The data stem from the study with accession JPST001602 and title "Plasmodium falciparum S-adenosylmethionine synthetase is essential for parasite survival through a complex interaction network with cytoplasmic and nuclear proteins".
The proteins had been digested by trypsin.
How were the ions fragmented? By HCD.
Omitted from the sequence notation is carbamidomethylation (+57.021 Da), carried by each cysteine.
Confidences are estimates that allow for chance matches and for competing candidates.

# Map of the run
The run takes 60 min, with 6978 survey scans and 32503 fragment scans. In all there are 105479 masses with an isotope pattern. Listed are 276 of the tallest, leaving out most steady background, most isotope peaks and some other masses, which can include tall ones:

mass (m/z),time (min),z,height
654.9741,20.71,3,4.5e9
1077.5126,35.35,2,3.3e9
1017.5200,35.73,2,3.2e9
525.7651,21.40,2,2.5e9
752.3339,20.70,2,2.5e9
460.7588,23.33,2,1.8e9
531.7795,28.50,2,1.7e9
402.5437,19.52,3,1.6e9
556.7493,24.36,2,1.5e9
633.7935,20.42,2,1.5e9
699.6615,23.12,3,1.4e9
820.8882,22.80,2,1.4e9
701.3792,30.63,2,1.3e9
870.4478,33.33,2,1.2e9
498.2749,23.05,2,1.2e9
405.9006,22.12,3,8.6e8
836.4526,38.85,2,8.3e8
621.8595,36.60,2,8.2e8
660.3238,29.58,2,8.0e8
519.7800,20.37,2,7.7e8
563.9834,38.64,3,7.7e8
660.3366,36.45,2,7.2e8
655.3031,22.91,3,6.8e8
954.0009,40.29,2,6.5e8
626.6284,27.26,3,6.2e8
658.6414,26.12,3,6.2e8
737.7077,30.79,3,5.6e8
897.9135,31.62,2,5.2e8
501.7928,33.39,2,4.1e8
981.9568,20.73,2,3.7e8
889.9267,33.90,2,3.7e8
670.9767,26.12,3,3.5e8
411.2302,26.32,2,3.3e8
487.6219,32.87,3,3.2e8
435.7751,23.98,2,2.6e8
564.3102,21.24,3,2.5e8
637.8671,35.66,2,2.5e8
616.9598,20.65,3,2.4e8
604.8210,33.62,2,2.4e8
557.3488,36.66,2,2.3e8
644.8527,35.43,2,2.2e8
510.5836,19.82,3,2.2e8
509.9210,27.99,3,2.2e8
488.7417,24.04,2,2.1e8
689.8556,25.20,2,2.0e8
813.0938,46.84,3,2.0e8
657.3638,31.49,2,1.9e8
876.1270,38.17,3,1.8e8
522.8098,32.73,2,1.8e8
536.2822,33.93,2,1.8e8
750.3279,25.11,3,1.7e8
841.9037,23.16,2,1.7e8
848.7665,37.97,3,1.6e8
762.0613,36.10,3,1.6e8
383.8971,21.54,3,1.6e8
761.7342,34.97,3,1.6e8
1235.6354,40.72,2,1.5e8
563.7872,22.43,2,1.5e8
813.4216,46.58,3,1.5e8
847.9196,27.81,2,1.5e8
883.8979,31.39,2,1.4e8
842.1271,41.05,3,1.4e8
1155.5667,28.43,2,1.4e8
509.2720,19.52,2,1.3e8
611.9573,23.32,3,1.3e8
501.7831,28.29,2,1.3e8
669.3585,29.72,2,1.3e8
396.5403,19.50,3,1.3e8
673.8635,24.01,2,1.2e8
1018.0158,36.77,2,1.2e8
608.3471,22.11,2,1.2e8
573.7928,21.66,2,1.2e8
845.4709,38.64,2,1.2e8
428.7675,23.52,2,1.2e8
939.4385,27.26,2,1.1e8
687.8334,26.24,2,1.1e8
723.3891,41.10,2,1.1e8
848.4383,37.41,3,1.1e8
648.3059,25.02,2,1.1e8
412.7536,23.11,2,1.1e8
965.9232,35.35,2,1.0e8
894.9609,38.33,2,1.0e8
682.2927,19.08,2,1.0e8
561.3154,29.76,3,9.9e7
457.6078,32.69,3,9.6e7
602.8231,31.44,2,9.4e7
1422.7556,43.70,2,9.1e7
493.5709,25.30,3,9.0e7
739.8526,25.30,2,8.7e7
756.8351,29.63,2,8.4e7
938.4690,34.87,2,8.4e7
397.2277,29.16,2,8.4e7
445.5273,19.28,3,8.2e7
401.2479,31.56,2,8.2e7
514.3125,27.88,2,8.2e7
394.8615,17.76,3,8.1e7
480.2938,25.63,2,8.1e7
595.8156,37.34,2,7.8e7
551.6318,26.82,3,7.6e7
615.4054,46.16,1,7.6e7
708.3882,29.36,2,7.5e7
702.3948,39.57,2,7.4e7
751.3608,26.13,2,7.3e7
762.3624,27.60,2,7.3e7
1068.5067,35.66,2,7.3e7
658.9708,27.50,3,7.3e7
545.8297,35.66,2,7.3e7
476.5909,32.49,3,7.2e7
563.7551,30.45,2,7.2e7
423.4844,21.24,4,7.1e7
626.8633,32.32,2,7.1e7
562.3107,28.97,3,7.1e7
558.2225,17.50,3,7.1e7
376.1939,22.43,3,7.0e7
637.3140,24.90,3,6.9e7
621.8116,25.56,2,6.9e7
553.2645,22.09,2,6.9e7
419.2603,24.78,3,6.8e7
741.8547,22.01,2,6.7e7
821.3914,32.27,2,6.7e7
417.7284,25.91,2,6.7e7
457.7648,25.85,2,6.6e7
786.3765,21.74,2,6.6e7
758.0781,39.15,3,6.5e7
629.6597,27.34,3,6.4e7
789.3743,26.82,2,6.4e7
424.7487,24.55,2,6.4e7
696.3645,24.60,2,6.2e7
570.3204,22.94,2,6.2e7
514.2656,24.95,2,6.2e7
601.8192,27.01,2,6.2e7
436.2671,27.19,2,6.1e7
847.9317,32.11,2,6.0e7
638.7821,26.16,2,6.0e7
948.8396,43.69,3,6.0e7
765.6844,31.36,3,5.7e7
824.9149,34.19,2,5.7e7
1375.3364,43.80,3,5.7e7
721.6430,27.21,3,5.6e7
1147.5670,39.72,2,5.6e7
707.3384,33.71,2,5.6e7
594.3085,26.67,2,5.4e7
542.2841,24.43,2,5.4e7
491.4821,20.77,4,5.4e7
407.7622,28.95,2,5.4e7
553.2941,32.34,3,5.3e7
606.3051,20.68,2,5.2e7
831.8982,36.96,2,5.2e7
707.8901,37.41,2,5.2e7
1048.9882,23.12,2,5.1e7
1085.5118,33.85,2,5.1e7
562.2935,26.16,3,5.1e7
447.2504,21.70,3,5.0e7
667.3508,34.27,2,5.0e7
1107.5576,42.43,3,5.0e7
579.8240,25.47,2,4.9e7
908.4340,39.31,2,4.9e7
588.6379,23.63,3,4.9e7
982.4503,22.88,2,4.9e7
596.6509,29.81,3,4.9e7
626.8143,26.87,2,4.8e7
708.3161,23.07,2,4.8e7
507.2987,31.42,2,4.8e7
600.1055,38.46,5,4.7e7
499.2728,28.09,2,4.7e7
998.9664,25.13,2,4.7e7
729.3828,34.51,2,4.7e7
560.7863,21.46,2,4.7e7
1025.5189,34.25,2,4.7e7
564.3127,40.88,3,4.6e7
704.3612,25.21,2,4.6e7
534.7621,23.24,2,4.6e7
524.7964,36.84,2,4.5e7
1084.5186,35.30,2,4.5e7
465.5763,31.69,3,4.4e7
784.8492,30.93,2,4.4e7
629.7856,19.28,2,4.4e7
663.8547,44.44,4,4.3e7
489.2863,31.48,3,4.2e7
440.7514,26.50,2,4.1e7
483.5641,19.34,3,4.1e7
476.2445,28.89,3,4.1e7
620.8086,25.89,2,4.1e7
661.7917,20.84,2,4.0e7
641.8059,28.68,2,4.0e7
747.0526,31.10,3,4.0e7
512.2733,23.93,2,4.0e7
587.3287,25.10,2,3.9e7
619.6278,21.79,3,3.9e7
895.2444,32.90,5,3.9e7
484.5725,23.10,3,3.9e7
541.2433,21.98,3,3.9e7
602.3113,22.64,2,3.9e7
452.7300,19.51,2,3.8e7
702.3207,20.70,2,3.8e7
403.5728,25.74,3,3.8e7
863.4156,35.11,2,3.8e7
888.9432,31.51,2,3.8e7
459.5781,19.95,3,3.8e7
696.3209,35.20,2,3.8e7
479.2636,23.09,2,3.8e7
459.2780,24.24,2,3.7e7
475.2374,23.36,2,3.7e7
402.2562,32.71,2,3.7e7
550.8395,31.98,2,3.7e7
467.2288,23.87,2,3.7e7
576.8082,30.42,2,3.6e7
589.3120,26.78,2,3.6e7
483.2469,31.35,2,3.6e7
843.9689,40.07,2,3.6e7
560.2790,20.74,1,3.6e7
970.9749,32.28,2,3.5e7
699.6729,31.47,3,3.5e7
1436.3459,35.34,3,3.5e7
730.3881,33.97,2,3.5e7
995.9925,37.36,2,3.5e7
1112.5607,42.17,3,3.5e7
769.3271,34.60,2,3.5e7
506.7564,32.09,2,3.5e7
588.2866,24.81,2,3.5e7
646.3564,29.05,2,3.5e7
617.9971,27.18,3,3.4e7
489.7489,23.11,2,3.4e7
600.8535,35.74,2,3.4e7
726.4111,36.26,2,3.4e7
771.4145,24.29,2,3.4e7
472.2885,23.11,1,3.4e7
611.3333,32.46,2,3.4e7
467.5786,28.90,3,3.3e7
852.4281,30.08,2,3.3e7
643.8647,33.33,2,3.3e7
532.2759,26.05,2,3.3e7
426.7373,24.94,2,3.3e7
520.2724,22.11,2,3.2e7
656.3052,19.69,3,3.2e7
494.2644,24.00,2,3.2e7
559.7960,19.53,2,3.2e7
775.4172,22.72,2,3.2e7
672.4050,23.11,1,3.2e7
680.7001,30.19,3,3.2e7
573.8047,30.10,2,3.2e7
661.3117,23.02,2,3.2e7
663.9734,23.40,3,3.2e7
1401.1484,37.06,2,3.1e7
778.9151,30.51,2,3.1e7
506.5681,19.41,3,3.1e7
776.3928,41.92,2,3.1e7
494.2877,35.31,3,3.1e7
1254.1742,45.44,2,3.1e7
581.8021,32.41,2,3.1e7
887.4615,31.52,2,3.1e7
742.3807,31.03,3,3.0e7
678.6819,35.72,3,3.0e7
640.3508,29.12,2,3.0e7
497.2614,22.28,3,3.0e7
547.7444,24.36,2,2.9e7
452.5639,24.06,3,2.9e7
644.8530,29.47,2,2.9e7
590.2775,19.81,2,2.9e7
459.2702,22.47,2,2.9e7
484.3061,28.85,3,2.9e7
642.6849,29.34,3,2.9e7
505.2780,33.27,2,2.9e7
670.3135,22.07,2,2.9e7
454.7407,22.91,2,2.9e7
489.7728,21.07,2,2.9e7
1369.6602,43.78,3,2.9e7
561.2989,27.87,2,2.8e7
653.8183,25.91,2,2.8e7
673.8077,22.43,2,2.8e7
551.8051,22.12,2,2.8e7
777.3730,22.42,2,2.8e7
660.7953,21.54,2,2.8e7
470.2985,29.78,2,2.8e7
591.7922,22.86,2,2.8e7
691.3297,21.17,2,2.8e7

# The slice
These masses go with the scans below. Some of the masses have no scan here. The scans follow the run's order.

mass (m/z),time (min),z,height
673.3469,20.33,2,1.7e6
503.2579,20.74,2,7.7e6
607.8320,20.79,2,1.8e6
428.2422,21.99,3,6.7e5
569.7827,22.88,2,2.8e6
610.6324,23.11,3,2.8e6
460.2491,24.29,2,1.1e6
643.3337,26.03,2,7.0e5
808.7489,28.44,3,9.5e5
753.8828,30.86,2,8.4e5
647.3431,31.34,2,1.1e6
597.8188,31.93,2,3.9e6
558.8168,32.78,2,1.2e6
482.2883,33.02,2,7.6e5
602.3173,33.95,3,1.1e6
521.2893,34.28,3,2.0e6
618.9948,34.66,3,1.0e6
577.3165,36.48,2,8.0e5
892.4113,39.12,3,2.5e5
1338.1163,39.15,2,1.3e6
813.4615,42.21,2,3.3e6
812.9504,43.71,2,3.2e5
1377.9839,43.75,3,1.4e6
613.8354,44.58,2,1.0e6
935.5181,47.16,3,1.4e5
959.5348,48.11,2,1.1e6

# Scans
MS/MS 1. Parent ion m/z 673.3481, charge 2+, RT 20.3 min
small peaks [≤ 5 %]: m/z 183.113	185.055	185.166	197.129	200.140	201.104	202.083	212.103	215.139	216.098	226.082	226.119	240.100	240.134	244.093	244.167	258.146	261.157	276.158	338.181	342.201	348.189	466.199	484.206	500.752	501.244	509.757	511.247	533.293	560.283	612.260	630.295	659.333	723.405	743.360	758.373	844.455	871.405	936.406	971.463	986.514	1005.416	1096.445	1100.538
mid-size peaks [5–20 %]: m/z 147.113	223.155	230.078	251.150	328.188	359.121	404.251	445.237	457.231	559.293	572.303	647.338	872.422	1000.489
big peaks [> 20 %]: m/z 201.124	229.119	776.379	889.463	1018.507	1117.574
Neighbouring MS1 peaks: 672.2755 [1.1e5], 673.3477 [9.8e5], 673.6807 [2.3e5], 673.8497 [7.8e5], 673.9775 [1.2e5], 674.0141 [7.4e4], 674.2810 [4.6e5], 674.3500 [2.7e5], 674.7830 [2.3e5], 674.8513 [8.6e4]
Best match: DIVEIENEKEK (prob. 99%)
Interpreted peaks: y1 = 147.113, y2 = 276.158, y3 = 404.251, y4 = 533.293, y5 = 647.338, y6 = 776.379, y7 = 889.463, y7++ = 445.237, y8 = 1018.507, y8++ = 509.757, y9 = 1117.574, y9++ = 559.293, b2 = 229.119, b3 = 328.188, b4 = 457.231, y2-H2O = 258.146, y6-H2O = 758.373, y8-H2O = 1000.489, y8-H2O++ = 500.752, y8-NH3++ = 501.244, y9-NH3 = 1100.538, a2 = 201.124, EN-CO internal = 216.098, EN-H2O internal = 226.082, EN internal = 244.093, IVE internal = 342.201

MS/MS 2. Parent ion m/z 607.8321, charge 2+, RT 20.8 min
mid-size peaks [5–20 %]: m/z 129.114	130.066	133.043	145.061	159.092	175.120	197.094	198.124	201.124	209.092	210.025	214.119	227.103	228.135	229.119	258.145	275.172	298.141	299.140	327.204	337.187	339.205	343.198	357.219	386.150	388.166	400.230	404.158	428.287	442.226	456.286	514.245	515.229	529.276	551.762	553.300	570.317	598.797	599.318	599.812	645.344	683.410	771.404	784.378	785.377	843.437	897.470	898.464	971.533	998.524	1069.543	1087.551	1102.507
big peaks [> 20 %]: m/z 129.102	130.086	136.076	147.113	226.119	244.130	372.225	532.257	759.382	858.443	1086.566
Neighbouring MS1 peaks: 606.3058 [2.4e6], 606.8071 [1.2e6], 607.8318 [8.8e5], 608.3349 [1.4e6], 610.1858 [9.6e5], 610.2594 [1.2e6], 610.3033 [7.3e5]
Best match: KDLVNICPQK (prob. 99%)
Interpreted peaks: y1 = 147.113, y2 = 275.172, y3 = 372.225, y4 = 532.257, y5 = 645.344, y6 = 759.382, y7 = 858.443, y8 = 971.533, y9 = 1086.566, b2 = 244.130, b3 = 357.219, b4 = 456.286, b5 = 570.317, b6 = 683.410, b7 = 843.437, y1-H2O = 129.102, y1-NH3 = 130.086, y2-NH3 = 258.145, y4-H2O = 514.245, y4-NH3 = 515.229, y9-NH3 = 1069.543, b2-H2O = 226.119, b2-NH3 = 227.103, b3-H2O = 339.205, b5-NH3 = 553.300, a4 = 428.287, prec-NH3++ = 599.318, DL-CO internal = 201.124, VN internal = 214.119, NI internal = 228.135, DL internal = 229.119, LVN internal = 327.204, CPQ internal = 386.150, NIC internal = 388.166, imm C(cam) = 133.043

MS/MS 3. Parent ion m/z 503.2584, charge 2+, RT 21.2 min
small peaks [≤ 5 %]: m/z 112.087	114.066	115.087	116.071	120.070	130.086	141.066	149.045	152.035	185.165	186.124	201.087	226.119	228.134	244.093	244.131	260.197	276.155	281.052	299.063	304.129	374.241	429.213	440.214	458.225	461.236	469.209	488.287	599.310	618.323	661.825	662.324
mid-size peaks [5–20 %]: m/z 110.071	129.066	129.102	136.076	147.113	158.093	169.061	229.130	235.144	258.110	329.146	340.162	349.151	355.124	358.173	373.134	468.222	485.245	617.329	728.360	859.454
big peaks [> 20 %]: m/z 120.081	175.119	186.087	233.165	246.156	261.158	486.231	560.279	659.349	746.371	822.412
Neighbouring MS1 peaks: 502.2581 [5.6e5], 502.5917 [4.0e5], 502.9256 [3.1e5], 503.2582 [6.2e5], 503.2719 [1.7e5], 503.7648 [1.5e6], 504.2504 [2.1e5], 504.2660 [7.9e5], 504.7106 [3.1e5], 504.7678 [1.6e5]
Best match: KMEENLNK (prob. 90%)
Interpreted peaks: y1 = 147.113, y2 = 261.158, y3 = 374.241, y4 = 488.287, y5 = 617.329, y6 = 746.371, y1-H2O = 129.102, y1-NH3 = 130.086, y2-NH3 = 244.131, y5-H2O = 599.310, y6-H2O = 728.360

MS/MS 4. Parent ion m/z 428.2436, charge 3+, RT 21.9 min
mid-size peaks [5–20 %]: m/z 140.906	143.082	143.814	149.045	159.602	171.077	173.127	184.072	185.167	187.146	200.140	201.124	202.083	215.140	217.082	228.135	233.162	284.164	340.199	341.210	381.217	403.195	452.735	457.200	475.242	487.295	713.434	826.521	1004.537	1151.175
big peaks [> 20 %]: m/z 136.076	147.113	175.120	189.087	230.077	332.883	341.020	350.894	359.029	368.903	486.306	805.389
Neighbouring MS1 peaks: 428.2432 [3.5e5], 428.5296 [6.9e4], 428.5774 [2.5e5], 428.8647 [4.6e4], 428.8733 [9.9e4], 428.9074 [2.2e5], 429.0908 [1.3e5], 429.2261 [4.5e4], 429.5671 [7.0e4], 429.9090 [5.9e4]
Best match: NDNIINIPNKK (prob. 99%)
Interpreted peaks: y1 = 147.113, y4 = 486.306, y6 = 713.434, y7 = 826.521, b2 = 230.077, b4 = 457.200, a2 = 202.083

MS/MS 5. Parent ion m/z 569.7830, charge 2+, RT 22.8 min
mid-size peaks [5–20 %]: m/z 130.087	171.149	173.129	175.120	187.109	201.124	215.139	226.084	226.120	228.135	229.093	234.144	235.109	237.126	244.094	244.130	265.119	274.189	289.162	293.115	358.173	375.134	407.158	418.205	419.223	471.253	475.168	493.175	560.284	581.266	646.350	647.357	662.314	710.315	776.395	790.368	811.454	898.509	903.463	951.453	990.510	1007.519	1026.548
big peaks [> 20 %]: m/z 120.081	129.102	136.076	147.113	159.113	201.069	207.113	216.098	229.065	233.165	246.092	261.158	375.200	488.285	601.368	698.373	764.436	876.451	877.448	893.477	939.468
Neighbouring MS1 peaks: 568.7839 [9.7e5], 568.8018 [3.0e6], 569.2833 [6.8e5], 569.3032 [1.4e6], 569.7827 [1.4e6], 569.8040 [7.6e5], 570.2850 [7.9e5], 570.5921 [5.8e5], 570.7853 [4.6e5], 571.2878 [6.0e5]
Best match: MNEYILNNK (prob. 99%)
Interpreted peaks: y1 = 147.113, y2 = 261.158, y3 = 375.200, y4 = 488.285, y5 = 601.368, y6 = 764.436, y7 = 893.477, y8 = 1007.519, b2 = 246.092, b3 = 375.134, y1-H2O = 129.102, y1-NH3 = 130.087, y2-NH3 = 244.130, y3-NH3 = 358.173, y4-NH3 = 471.253, y7-NH3 = 876.451, b2-NH3 = 229.065, NEY internal = 407.158, imm Y = 136.076

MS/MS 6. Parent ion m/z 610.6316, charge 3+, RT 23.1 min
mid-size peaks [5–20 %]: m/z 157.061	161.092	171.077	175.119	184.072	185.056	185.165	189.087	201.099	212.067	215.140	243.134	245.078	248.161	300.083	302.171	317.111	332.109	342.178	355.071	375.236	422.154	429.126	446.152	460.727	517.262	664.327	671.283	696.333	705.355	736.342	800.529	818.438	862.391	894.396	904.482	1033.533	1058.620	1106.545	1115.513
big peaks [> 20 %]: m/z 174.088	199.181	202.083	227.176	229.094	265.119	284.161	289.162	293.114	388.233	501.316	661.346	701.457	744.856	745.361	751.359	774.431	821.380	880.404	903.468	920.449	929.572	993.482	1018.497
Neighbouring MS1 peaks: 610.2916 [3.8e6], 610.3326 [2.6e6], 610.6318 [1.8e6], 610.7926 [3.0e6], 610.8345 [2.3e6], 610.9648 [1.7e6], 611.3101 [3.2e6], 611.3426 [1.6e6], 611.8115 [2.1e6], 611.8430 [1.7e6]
Best match: NNIPSFSDHINTNQTK (prob. 90%)
Interpreted peaks: y2 = 248.161, y6 = 705.355, y7 = 818.438, y12++ = 696.333, y13++ = 744.856, b2 = 229.094, b3 = 342.178, y13-NH3++ = 736.342, b2-NH3 = 212.067, a2 = 201.099, y13++ isotope = 745.361
Further peaks fit a co-eluting peptide: LIIESSSDTVR, charge 2, m/z 610.33; its peaks: y1 = 175.119, b2 = 227.176, y3 = 375.236, y6 = 664.327, y7 = 751.359, y8 = 880.404, y9 = 993.482

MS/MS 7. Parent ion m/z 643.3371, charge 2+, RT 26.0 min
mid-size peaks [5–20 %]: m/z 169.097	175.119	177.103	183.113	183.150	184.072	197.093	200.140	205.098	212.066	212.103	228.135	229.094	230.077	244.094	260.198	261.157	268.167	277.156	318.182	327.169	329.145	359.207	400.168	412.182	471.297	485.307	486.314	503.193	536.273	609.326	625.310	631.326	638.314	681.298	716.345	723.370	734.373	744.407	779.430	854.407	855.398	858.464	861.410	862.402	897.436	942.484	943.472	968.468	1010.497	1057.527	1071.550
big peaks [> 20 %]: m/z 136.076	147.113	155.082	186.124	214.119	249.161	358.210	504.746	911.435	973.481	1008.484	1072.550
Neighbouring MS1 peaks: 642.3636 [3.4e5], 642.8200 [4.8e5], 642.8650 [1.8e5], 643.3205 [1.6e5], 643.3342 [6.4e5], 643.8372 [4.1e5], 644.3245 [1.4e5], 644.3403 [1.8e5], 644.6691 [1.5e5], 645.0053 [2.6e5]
Best match: VNVDNICIPNK (prob. 99%)
Interpreted peaks: y1 = 147.113, y2 = 261.157, y3 = 358.210, y4 = 471.297, y5 = 631.326, y6 = 744.407, y8 = 973.481, y9 = 1072.550, b2 = 214.119, b2-NH3 = 197.093, b6-NH3 = 638.314, b8-NH3 = 911.435, b9-NH3 = 1008.484, a2 = 186.124, NVD internal = 329.145, DNIC internal = 503.193

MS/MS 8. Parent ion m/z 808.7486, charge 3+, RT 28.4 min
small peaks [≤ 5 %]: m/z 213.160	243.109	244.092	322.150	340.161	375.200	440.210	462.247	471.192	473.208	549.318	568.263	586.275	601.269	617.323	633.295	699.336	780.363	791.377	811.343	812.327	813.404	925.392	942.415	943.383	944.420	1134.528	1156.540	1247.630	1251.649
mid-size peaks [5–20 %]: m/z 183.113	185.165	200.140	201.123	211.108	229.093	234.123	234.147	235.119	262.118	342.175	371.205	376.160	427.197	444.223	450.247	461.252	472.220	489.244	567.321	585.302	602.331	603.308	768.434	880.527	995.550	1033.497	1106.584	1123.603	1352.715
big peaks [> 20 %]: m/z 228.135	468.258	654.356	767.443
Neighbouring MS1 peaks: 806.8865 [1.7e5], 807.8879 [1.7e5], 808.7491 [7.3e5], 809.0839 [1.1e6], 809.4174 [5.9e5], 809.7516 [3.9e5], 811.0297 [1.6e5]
Best match: LNNFINNNQTQQDIISVPHSK (prob. 99%)
Interpreted peaks: y2 = 234.147, y3 = 371.205, y4 = 468.258, y5 = 567.321, y6 = 654.356, y7 = 767.443, y8 = 880.527, y9 = 995.550, y10 = 1123.603, y11 = 1251.649, y12 = 1352.715, b2 = 228.135, b3 = 342.175, b4 = 489.244, b5 = 602.331, y4-H2O = 450.247, y5-H2O = 549.318, y10-NH3 = 1106.584, y11-H2O++ = 617.323, b2-NH3 = 211.108, b4-NH3 = 472.220, b5-NH3 = 585.302, b6-NH3 = 699.336, b7-NH3 = 813.404, b10-NH3 = 1156.540, a2 = 200.140, a4 = 461.252, IS-H2O internal = 183.113, IS internal = 201.123, NN internal = 229.093, NF-CO internal = 234.123, PH internal = 235.119, NQ internal = 243.109, QD internal = 244.092, NF internal = 262.118, PHS internal = 322.150, NFI internal = 375.200, NNF internal = 376.160, NNNQ internal = 471.192

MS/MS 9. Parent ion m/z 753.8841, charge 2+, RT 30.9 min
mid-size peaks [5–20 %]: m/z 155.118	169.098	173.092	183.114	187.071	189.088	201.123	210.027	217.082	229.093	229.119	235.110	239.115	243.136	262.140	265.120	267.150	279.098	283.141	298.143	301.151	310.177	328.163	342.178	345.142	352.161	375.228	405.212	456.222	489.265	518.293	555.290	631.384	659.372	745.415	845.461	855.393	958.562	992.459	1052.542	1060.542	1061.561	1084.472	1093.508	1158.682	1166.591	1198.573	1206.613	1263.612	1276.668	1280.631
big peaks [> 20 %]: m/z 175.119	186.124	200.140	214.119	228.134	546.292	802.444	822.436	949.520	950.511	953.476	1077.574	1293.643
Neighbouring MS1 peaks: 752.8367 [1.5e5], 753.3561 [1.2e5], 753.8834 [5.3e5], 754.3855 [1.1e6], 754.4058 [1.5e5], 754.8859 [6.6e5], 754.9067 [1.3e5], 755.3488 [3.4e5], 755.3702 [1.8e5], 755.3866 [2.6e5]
Best match: NVSEQFGNILTER (prob. 99%)
Interpreted peaks: y1 = 175.119, y3 = 405.212, y4 = 518.293, y5 = 631.384, y6 = 745.415, y7 = 802.444, y8 = 949.520, y9 = 1077.574, y10 = 1206.613, y11 = 1293.643, b2 = 214.119, b3 = 301.151, y9-NH3 = 1060.542, b3-H2O = 283.141, a2 = 186.124, SE-CO internal = 189.088, NI-CO internal = 200.140, SE internal = 217.082, NI internal = 228.134, SEQ internal = 345.142

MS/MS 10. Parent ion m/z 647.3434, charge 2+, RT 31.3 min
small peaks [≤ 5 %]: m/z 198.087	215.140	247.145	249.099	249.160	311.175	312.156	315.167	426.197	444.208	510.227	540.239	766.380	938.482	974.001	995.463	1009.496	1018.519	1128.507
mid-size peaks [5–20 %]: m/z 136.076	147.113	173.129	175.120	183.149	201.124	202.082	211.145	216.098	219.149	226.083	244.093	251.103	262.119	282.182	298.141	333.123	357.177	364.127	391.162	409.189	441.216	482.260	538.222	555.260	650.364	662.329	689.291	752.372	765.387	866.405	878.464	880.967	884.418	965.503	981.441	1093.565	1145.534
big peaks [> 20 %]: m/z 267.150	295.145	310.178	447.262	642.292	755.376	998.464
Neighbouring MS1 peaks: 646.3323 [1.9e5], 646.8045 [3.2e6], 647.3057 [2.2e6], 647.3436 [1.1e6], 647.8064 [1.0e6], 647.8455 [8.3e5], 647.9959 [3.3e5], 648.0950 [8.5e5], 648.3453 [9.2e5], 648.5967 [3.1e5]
Best match: SIQSLDFNITR (prob. 90%)
Interpreted peaks: y1 = 175.120, y5 = 650.364, y6 = 765.387, y7 = 878.464, y8 = 965.503, y9 = 1093.565, b2 = 201.124, b9 = 1018.519, b3-H2O = 311.175, b3-NH3 = 312.156, a2 = 173.129
Further peaks fit a co-eluting peptide: FFNELSNMYK, charge 2, m/z 646.80; its peaks: y1 = 147.113, b2 = 295.145, y2 = 310.178, b3 = 409.189, y3 = 441.216, y4 = 555.260, y5 = 642.292, y6 = 755.376, y7 = 884.418, y8 = 998.464, y9 = 1145.534

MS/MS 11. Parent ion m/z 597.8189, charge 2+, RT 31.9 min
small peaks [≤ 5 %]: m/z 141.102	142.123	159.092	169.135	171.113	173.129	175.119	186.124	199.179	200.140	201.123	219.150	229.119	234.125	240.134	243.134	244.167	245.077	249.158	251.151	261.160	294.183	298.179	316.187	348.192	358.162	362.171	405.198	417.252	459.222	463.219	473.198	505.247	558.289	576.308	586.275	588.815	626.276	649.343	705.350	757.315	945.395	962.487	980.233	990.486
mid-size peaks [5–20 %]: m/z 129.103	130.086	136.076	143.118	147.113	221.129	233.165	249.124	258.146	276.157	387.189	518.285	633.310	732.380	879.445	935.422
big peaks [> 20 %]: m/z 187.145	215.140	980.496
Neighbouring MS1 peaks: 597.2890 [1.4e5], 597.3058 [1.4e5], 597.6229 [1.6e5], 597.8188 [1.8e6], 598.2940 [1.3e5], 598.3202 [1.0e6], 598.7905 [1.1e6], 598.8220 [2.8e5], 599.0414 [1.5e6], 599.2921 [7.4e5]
Best match: TLTFVDLEEK (prob. 99%)
Interpreted peaks: y1 = 147.113, y2 = 276.157, y3 = 405.198, y4 = 518.285, y5 = 633.310, y6 = 732.380, y7 = 879.445, y8 = 980.496, b2 = 215.140, b3 = 316.187, y1-H2O = 129.103, y1-NH3 = 130.086, y2-H2O = 258.146, y3-H2O = 387.189, y8-H2O = 962.487, b3-H2O = 298.179, a2 = 187.145, prec-H2O++ = 588.815, DL-CO internal = 201.123, TF-CO internal = 221.129, DL internal = 229.119, LE internal = 243.134, TF internal = 249.124, TFV internal = 348.192, DLE internal = 358.162, FVD internal = 362.171, TFVD internal = 463.219

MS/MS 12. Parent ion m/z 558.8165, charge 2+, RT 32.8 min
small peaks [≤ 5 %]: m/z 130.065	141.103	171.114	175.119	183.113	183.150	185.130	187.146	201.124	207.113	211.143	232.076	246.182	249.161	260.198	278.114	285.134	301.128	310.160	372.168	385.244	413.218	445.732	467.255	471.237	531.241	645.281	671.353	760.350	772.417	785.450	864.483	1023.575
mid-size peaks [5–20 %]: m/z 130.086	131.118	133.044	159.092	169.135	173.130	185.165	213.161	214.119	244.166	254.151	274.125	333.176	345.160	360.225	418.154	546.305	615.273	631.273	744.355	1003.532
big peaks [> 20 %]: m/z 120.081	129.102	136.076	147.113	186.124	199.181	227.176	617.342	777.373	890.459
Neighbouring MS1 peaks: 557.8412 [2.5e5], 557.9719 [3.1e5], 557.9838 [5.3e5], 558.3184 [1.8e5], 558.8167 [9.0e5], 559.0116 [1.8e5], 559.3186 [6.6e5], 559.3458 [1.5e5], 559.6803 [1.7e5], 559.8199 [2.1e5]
Best match: ILLCAWNVK (prob. 99%)
Interpreted peaks: y1 = 147.113, y2 = 246.182, y3 = 360.225, y4 = 546.305, y5 = 617.342, y6 = 777.373, y7 = 890.459, y7++ = 445.732, b2 = 227.176, y1-H2O = 129.102, y1-NH3 = 130.086, y6-NH3 = 760.350, a2 = 199.181, NV-CO internal = 186.124, NV internal = 214.119, CA internal = 232.076, LC internal = 274.125, WN internal = 301.128, LCA internal = 345.160, AWN internal = 372.168, CAW internal = 418.154, AWNV internal = 471.237, LCAW internal = 531.241, imm C(cam) = 133.044, imm W = 159.092

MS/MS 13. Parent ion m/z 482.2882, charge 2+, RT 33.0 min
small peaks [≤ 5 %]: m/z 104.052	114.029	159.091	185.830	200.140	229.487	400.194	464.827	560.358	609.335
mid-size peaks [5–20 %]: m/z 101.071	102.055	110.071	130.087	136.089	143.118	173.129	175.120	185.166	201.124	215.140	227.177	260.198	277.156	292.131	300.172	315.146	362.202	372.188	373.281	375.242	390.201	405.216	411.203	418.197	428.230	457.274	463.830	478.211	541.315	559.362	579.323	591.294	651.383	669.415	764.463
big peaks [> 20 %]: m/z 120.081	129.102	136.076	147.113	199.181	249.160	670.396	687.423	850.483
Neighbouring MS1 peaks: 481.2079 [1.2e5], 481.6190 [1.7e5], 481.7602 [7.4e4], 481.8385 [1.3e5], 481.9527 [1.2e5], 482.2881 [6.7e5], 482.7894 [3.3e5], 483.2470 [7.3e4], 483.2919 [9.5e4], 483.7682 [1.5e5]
Best match: LYQWLIK (prob. 99%)
Interpreted peaks: y1 = 147.113, y2 = 260.198, y3 = 373.281, y4 = 559.362, y5 = 687.423, y6 = 850.483, b2 = 277.156, b3 = 405.216, b4 = 591.294, y1-H2O = 129.102, y1-NH3 = 130.087, y5-NH3 = 670.396, a2 = 249.160, LI-CO internal = 199.181, LI internal = 227.177, YQ internal = 292.131, WL internal = 300.172, QW internal = 315.146, QWL internal = 428.230, YQW internal = 478.211, QWLI internal = 541.315, imm Q = 101.071, imm Y = 136.076, imm W = 159.091

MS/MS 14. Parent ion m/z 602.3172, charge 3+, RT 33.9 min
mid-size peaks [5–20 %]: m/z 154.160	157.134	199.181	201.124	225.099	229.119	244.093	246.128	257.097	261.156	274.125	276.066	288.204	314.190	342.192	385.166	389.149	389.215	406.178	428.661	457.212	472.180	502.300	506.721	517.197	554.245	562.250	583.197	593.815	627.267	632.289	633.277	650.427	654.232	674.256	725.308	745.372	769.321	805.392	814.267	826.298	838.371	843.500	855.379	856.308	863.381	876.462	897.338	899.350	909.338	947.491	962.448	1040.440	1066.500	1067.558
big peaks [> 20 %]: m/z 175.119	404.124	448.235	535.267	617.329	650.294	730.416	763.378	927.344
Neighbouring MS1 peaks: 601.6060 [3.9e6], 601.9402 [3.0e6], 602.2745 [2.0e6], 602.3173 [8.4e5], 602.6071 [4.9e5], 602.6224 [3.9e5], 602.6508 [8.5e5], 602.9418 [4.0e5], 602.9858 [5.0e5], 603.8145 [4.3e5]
Best match: IKDEDFDVLIDIQNK (prob. 90%)
Interpreted peaks: y2 = 261.156, y3 = 389.215, y4 = 502.300, y5 = 617.329, y6 = 730.416, y7 = 843.500, b7 = 863.381, b8 = 962.448
Further peaks fit a co-eluting peptide: NHNNFIDILYEEER, charge 3, m/z 602.62; its peaks: y1 = 175.119, y4 = 562.250, b5 = 627.267, y5 = 725.308, b7 = 855.379

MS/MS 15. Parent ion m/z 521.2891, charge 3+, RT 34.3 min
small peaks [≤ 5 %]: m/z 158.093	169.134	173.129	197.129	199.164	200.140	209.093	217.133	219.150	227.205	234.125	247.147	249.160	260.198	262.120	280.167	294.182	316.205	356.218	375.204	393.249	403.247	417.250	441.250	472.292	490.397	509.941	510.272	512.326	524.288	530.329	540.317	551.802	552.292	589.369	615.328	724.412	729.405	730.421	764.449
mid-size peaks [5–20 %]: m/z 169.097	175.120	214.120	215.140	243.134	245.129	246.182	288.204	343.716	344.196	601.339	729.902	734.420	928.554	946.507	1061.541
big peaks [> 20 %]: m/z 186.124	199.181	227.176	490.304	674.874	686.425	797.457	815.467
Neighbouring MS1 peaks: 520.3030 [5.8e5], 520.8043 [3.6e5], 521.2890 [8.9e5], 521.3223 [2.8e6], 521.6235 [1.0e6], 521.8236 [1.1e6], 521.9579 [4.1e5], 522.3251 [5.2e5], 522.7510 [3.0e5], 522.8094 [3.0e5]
Best match: NVFVRPDGFLEIR (prob. 99%)
Interpreted peaks: y1 = 175.120, y2 = 288.204, y3 = 417.250, y4 = 530.329, y6 = 734.420, y8 = 946.507, y9++ = 551.802, y10++ = 601.339, y11++ = 674.874, y12++ = 724.412, b2 = 214.120, y1-NH3 = 158.093, y4-H2O = 512.326, a2 = 186.124, FVR internal = 403.247
Further peaks fit a co-eluting peptide: LLEPVPFVK, charge 2, m/z 521.32; its peaks: b2 = 227.176, y2 = 246.182, b3 = 356.218, y3 = 393.249, y4 = 490.304, y5 = 589.369, y6 = 686.425, y7 = 815.467, y8 = 928.554

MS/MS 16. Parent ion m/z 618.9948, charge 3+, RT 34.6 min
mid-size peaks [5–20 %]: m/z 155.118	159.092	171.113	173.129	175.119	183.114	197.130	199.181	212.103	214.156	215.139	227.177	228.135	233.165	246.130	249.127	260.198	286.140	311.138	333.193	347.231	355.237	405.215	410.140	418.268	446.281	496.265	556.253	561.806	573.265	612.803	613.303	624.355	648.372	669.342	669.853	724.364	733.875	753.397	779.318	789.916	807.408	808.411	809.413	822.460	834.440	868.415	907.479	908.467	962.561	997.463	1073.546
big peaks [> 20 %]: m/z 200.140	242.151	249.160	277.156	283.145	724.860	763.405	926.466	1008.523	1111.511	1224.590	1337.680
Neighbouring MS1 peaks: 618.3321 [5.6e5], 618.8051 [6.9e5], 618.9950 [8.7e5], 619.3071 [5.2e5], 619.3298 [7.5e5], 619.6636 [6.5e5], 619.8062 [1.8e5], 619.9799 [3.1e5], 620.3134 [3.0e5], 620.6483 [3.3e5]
Best match: IYIQLLNEDEKYWK (prob. 99%)
Interpreted peaks: y2 = 333.193, y3 = 496.265, y4 = 624.355, y5 = 753.397, y6 = 868.415, y7 = 997.463, y8 = 1111.511, y8++ = 556.253, y9 = 1224.590, y9++ = 612.803, y10 = 1337.680, y10++ = 669.342, y12++ = 789.916, b2 = 277.156, y11-H2O++ = 724.364, y11-NH3++ = 724.860, a2 = 249.160, IQL internal = 355.237, YIQ internal = 405.215, imm W = 159.092, y9++ isotope = 613.303
Further peaks fit a co-eluting peptide: YFYDMVASLK, charge 2, m/z 618.81; its peaks: y2 = 260.198, b2 = 311.138, y3 = 347.231, y4 = 418.268, y7 = 763.405, y8 = 926.466, y9 = 1073.546

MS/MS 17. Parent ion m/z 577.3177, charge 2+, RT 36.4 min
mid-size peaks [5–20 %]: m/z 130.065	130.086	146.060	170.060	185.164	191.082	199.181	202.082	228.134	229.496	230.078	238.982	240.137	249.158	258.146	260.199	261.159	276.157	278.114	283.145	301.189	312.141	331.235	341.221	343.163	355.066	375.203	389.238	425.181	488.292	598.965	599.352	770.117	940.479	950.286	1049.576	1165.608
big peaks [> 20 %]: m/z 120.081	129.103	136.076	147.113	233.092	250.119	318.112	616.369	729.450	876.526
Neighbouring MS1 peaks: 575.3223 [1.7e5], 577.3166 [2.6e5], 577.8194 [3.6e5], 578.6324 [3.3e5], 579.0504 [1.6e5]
Best match: NYFINLLEK (prob. 99%)
Interpreted peaks: y1 = 147.113, y2 = 276.157, y3 = 389.238, y5 = 616.369, y6 = 729.450, y7 = 876.526, b2 = 278.114, b3 = 425.181, y1-H2O = 129.103, y1-NH3 = 130.086, y2-H2O = 258.146, y5-NH3 = 599.352, a2 = 250.119, IN internal = 228.134, FI internal = 261.159, INL internal = 341.221, FIN internal = 375.203, imm F = 120.081, imm Y = 136.076

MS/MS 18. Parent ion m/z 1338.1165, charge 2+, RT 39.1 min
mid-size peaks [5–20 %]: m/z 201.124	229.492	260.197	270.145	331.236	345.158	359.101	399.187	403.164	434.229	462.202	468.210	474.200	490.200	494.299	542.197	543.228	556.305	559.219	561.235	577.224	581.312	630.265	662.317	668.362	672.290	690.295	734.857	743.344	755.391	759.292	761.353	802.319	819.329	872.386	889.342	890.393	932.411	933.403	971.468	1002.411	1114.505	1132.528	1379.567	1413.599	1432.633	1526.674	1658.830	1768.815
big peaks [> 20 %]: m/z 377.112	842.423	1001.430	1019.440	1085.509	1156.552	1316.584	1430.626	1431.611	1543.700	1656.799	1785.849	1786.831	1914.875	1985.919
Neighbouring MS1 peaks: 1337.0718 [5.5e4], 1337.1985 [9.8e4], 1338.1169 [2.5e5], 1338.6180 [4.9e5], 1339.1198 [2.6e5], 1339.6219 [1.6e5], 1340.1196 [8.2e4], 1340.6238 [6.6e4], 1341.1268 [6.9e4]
Best match: SISECLAEEIINCANESSSSYAIK (prob. 99%)
Interpreted peaks: y2 = 260.197, y3 = 331.236, y4 = 494.299, y6 = 668.362, y7 = 755.391, y8 = 842.423, y9 = 971.468, y10 = 1085.509, y11 = 1156.552, y12 = 1316.584, y13 = 1430.626, y14 = 1543.700, y15 = 1656.799, y16 = 1785.849, y17 = 1914.875, y18 = 1985.919, b2 = 201.124, b5 = 577.224, b7 = 761.353, b8 = 890.393, b9 = 1019.440, b10 = 1132.528, y13-NH3 = 1413.599, y14-NH3 = 1526.674, y16-NH3 = 1768.815, b3-H2O = 270.145, b4-H2O = 399.187, b5-H2O = 559.219, b7-H2O = 743.344, b8-H2O = 872.386, b9-H2O = 1001.430, b10-H2O = 1114.505, CLA internal = 345.158, SEC-H2O internal = 359.101, SEC internal = 377.112, ECL internal = 403.164, ECLA internal = 474.200, ISEC internal = 490.200

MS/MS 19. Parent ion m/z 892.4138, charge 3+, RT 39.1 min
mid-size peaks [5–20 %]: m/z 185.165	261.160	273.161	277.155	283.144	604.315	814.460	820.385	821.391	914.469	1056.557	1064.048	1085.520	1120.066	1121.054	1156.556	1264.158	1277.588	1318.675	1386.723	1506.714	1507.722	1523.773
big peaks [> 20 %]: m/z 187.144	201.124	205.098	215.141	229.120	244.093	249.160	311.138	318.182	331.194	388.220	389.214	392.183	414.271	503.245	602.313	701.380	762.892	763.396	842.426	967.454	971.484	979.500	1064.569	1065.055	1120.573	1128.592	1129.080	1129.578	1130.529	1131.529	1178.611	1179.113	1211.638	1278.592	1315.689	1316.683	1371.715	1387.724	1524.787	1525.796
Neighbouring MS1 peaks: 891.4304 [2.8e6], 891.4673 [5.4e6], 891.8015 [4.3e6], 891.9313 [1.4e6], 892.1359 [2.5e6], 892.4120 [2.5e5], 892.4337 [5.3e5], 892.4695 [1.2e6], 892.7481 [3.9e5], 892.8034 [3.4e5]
Same neutral mass as scan 18, at another charge and at about the same time. Shared peaks include scan 18's b2, y8, y9, y10 and y11.
Best match: SISECLAEEIINCANESSSSYAIK (prob. 60%) or none of these (prob. 40%)
Interpreted peaks: y8 = 842.426, y9 = 971.484, y10 = 1085.520, y11 = 1156.556, b2 = 201.124, y15-NH3++ = 820.385
Further peaks fit a co-eluting peptide: FGIVEGLMTTVHASTANQLVVDGPSK, charge 3, m/z 891.13; its peaks: b2 = 205.098, b3 = 318.182, y4 = 388.220, y13 = 1315.689, y14 = 1386.723

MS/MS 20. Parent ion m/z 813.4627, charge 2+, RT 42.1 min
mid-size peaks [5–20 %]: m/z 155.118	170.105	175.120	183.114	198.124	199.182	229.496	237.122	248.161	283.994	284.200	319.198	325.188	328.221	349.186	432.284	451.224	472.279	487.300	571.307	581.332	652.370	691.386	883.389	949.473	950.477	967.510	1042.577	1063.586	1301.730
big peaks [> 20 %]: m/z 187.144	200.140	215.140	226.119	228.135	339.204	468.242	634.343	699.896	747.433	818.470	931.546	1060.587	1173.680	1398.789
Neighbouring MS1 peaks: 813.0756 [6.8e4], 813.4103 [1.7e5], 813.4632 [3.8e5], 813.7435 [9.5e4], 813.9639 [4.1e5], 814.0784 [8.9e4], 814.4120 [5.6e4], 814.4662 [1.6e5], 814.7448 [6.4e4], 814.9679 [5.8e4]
Best match: NLPQLELALSDLATK (prob. 99%)
Interpreted peaks: y2 = 248.161, y3 = 319.198, y4 = 432.284, y6 = 634.343, y7 = 747.433, y8 = 818.470, y9 = 931.546, y10 = 1060.587, y11 = 1173.680, y12 = 1301.730, y13 = 1398.789, y13++ = 699.896, b2 = 228.135, b3 = 325.188, y10-H2O = 1042.577, y13-NH3++ = 691.386, a2 = 200.140, PQ-CO internal = 198.124, PQ internal = 226.119, LPQ internal = 339.204, PQLEL internal = 581.332, PQLELA internal = 652.370

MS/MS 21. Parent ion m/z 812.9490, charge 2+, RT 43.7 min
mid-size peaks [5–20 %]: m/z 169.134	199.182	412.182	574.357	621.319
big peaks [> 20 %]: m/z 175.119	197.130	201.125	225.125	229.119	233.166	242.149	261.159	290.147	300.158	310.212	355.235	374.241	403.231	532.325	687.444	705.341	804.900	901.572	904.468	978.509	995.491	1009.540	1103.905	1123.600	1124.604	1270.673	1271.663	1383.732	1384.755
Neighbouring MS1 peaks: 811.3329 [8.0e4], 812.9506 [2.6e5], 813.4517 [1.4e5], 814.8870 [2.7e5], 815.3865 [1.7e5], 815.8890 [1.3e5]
Best match: IQLFNSYNIPFLR (prob. 99%)
Interpreted peaks: y1 = 175.119, y4 = 532.325, y8 = 1009.540, y9 = 1123.600, y10 = 1270.673, y11 = 1383.732, b2 = 242.149, b3 = 355.235, b2-NH3 = 225.125, y9 isotope = 1124.604

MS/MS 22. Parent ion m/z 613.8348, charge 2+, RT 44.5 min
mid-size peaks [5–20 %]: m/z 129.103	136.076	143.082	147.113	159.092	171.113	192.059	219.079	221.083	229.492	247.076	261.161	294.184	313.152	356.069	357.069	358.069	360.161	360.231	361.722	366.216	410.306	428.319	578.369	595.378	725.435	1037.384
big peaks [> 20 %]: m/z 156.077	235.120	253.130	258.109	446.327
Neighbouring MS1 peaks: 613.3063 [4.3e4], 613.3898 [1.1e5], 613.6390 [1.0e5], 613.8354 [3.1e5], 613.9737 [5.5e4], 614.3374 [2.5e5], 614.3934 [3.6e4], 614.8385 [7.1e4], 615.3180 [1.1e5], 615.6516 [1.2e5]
Best match: AADMLFLVLPH (prob. 99%)
Interpreted peaks: y1 = 156.077, y2 = 253.130, y3 = 366.216, y5 = 578.369, y6 = 725.435, b2 = 143.082, b3 = 258.109, y2-H2O = 235.120, DM-CO internal = 219.079, DM internal = 247.076, LF internal = 261.161, DML internal = 360.161, FLV internal = 360.231

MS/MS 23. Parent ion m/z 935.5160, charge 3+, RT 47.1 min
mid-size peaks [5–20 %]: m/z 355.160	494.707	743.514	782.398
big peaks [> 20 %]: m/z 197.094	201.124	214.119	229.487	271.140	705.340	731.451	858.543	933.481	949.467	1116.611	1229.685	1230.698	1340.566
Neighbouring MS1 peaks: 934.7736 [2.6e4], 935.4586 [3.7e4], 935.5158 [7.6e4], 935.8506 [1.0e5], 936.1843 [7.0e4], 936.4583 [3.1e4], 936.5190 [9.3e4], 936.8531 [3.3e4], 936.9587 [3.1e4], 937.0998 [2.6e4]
Best match: NVGFPEQVHNLNILLEEDIGTLVIK (prob. 90%)
Interpreted peaks: y7 = 743.514, y8 = 858.543, y10 = 1116.611, y11 = 1229.685, b2 = 214.119, b3 = 271.140, b2-NH3 = 197.094, PEQ internal = 355.160, y11 isotope = 1230.698

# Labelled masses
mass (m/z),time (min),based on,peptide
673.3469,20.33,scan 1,DIVEIENEKEK
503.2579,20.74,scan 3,KMEENLNK
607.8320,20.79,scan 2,KDLVNICPQK
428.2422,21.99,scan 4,NDNIINIPNKK
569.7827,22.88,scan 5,MNEYILNNK
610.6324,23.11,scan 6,NNIPSFSDHINTNQTK
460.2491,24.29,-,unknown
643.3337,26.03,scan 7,VNVDNICIPNK
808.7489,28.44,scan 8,LNNFINNNQTQQDIISVPHSK
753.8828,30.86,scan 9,NVSEQFGNILTER
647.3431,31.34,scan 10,SIQSLDFNITR
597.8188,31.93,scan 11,TLTFVDLEEK
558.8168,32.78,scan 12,ILLCAWNVK
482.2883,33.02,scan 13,LYQWLIK
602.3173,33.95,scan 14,IKDEDFDVLIDIQNK
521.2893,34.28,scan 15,NVFVRPDGFLEIR
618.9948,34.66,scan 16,IYIQLLNEDEKYWK
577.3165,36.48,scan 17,NYFINLLEK
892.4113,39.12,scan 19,SISECLAEEIINCANESSSSYAIK (uncertain)
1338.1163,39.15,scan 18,SISECLAEEIINCANESSSSYAIK
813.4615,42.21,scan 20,NLPQLELALSDLATK
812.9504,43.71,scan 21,IQLFNSYNIPFLR
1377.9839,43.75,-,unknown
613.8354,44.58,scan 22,AADMLFLVLPH
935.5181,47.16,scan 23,NVGFPEQVHNLNILLEEDIGTLVIK
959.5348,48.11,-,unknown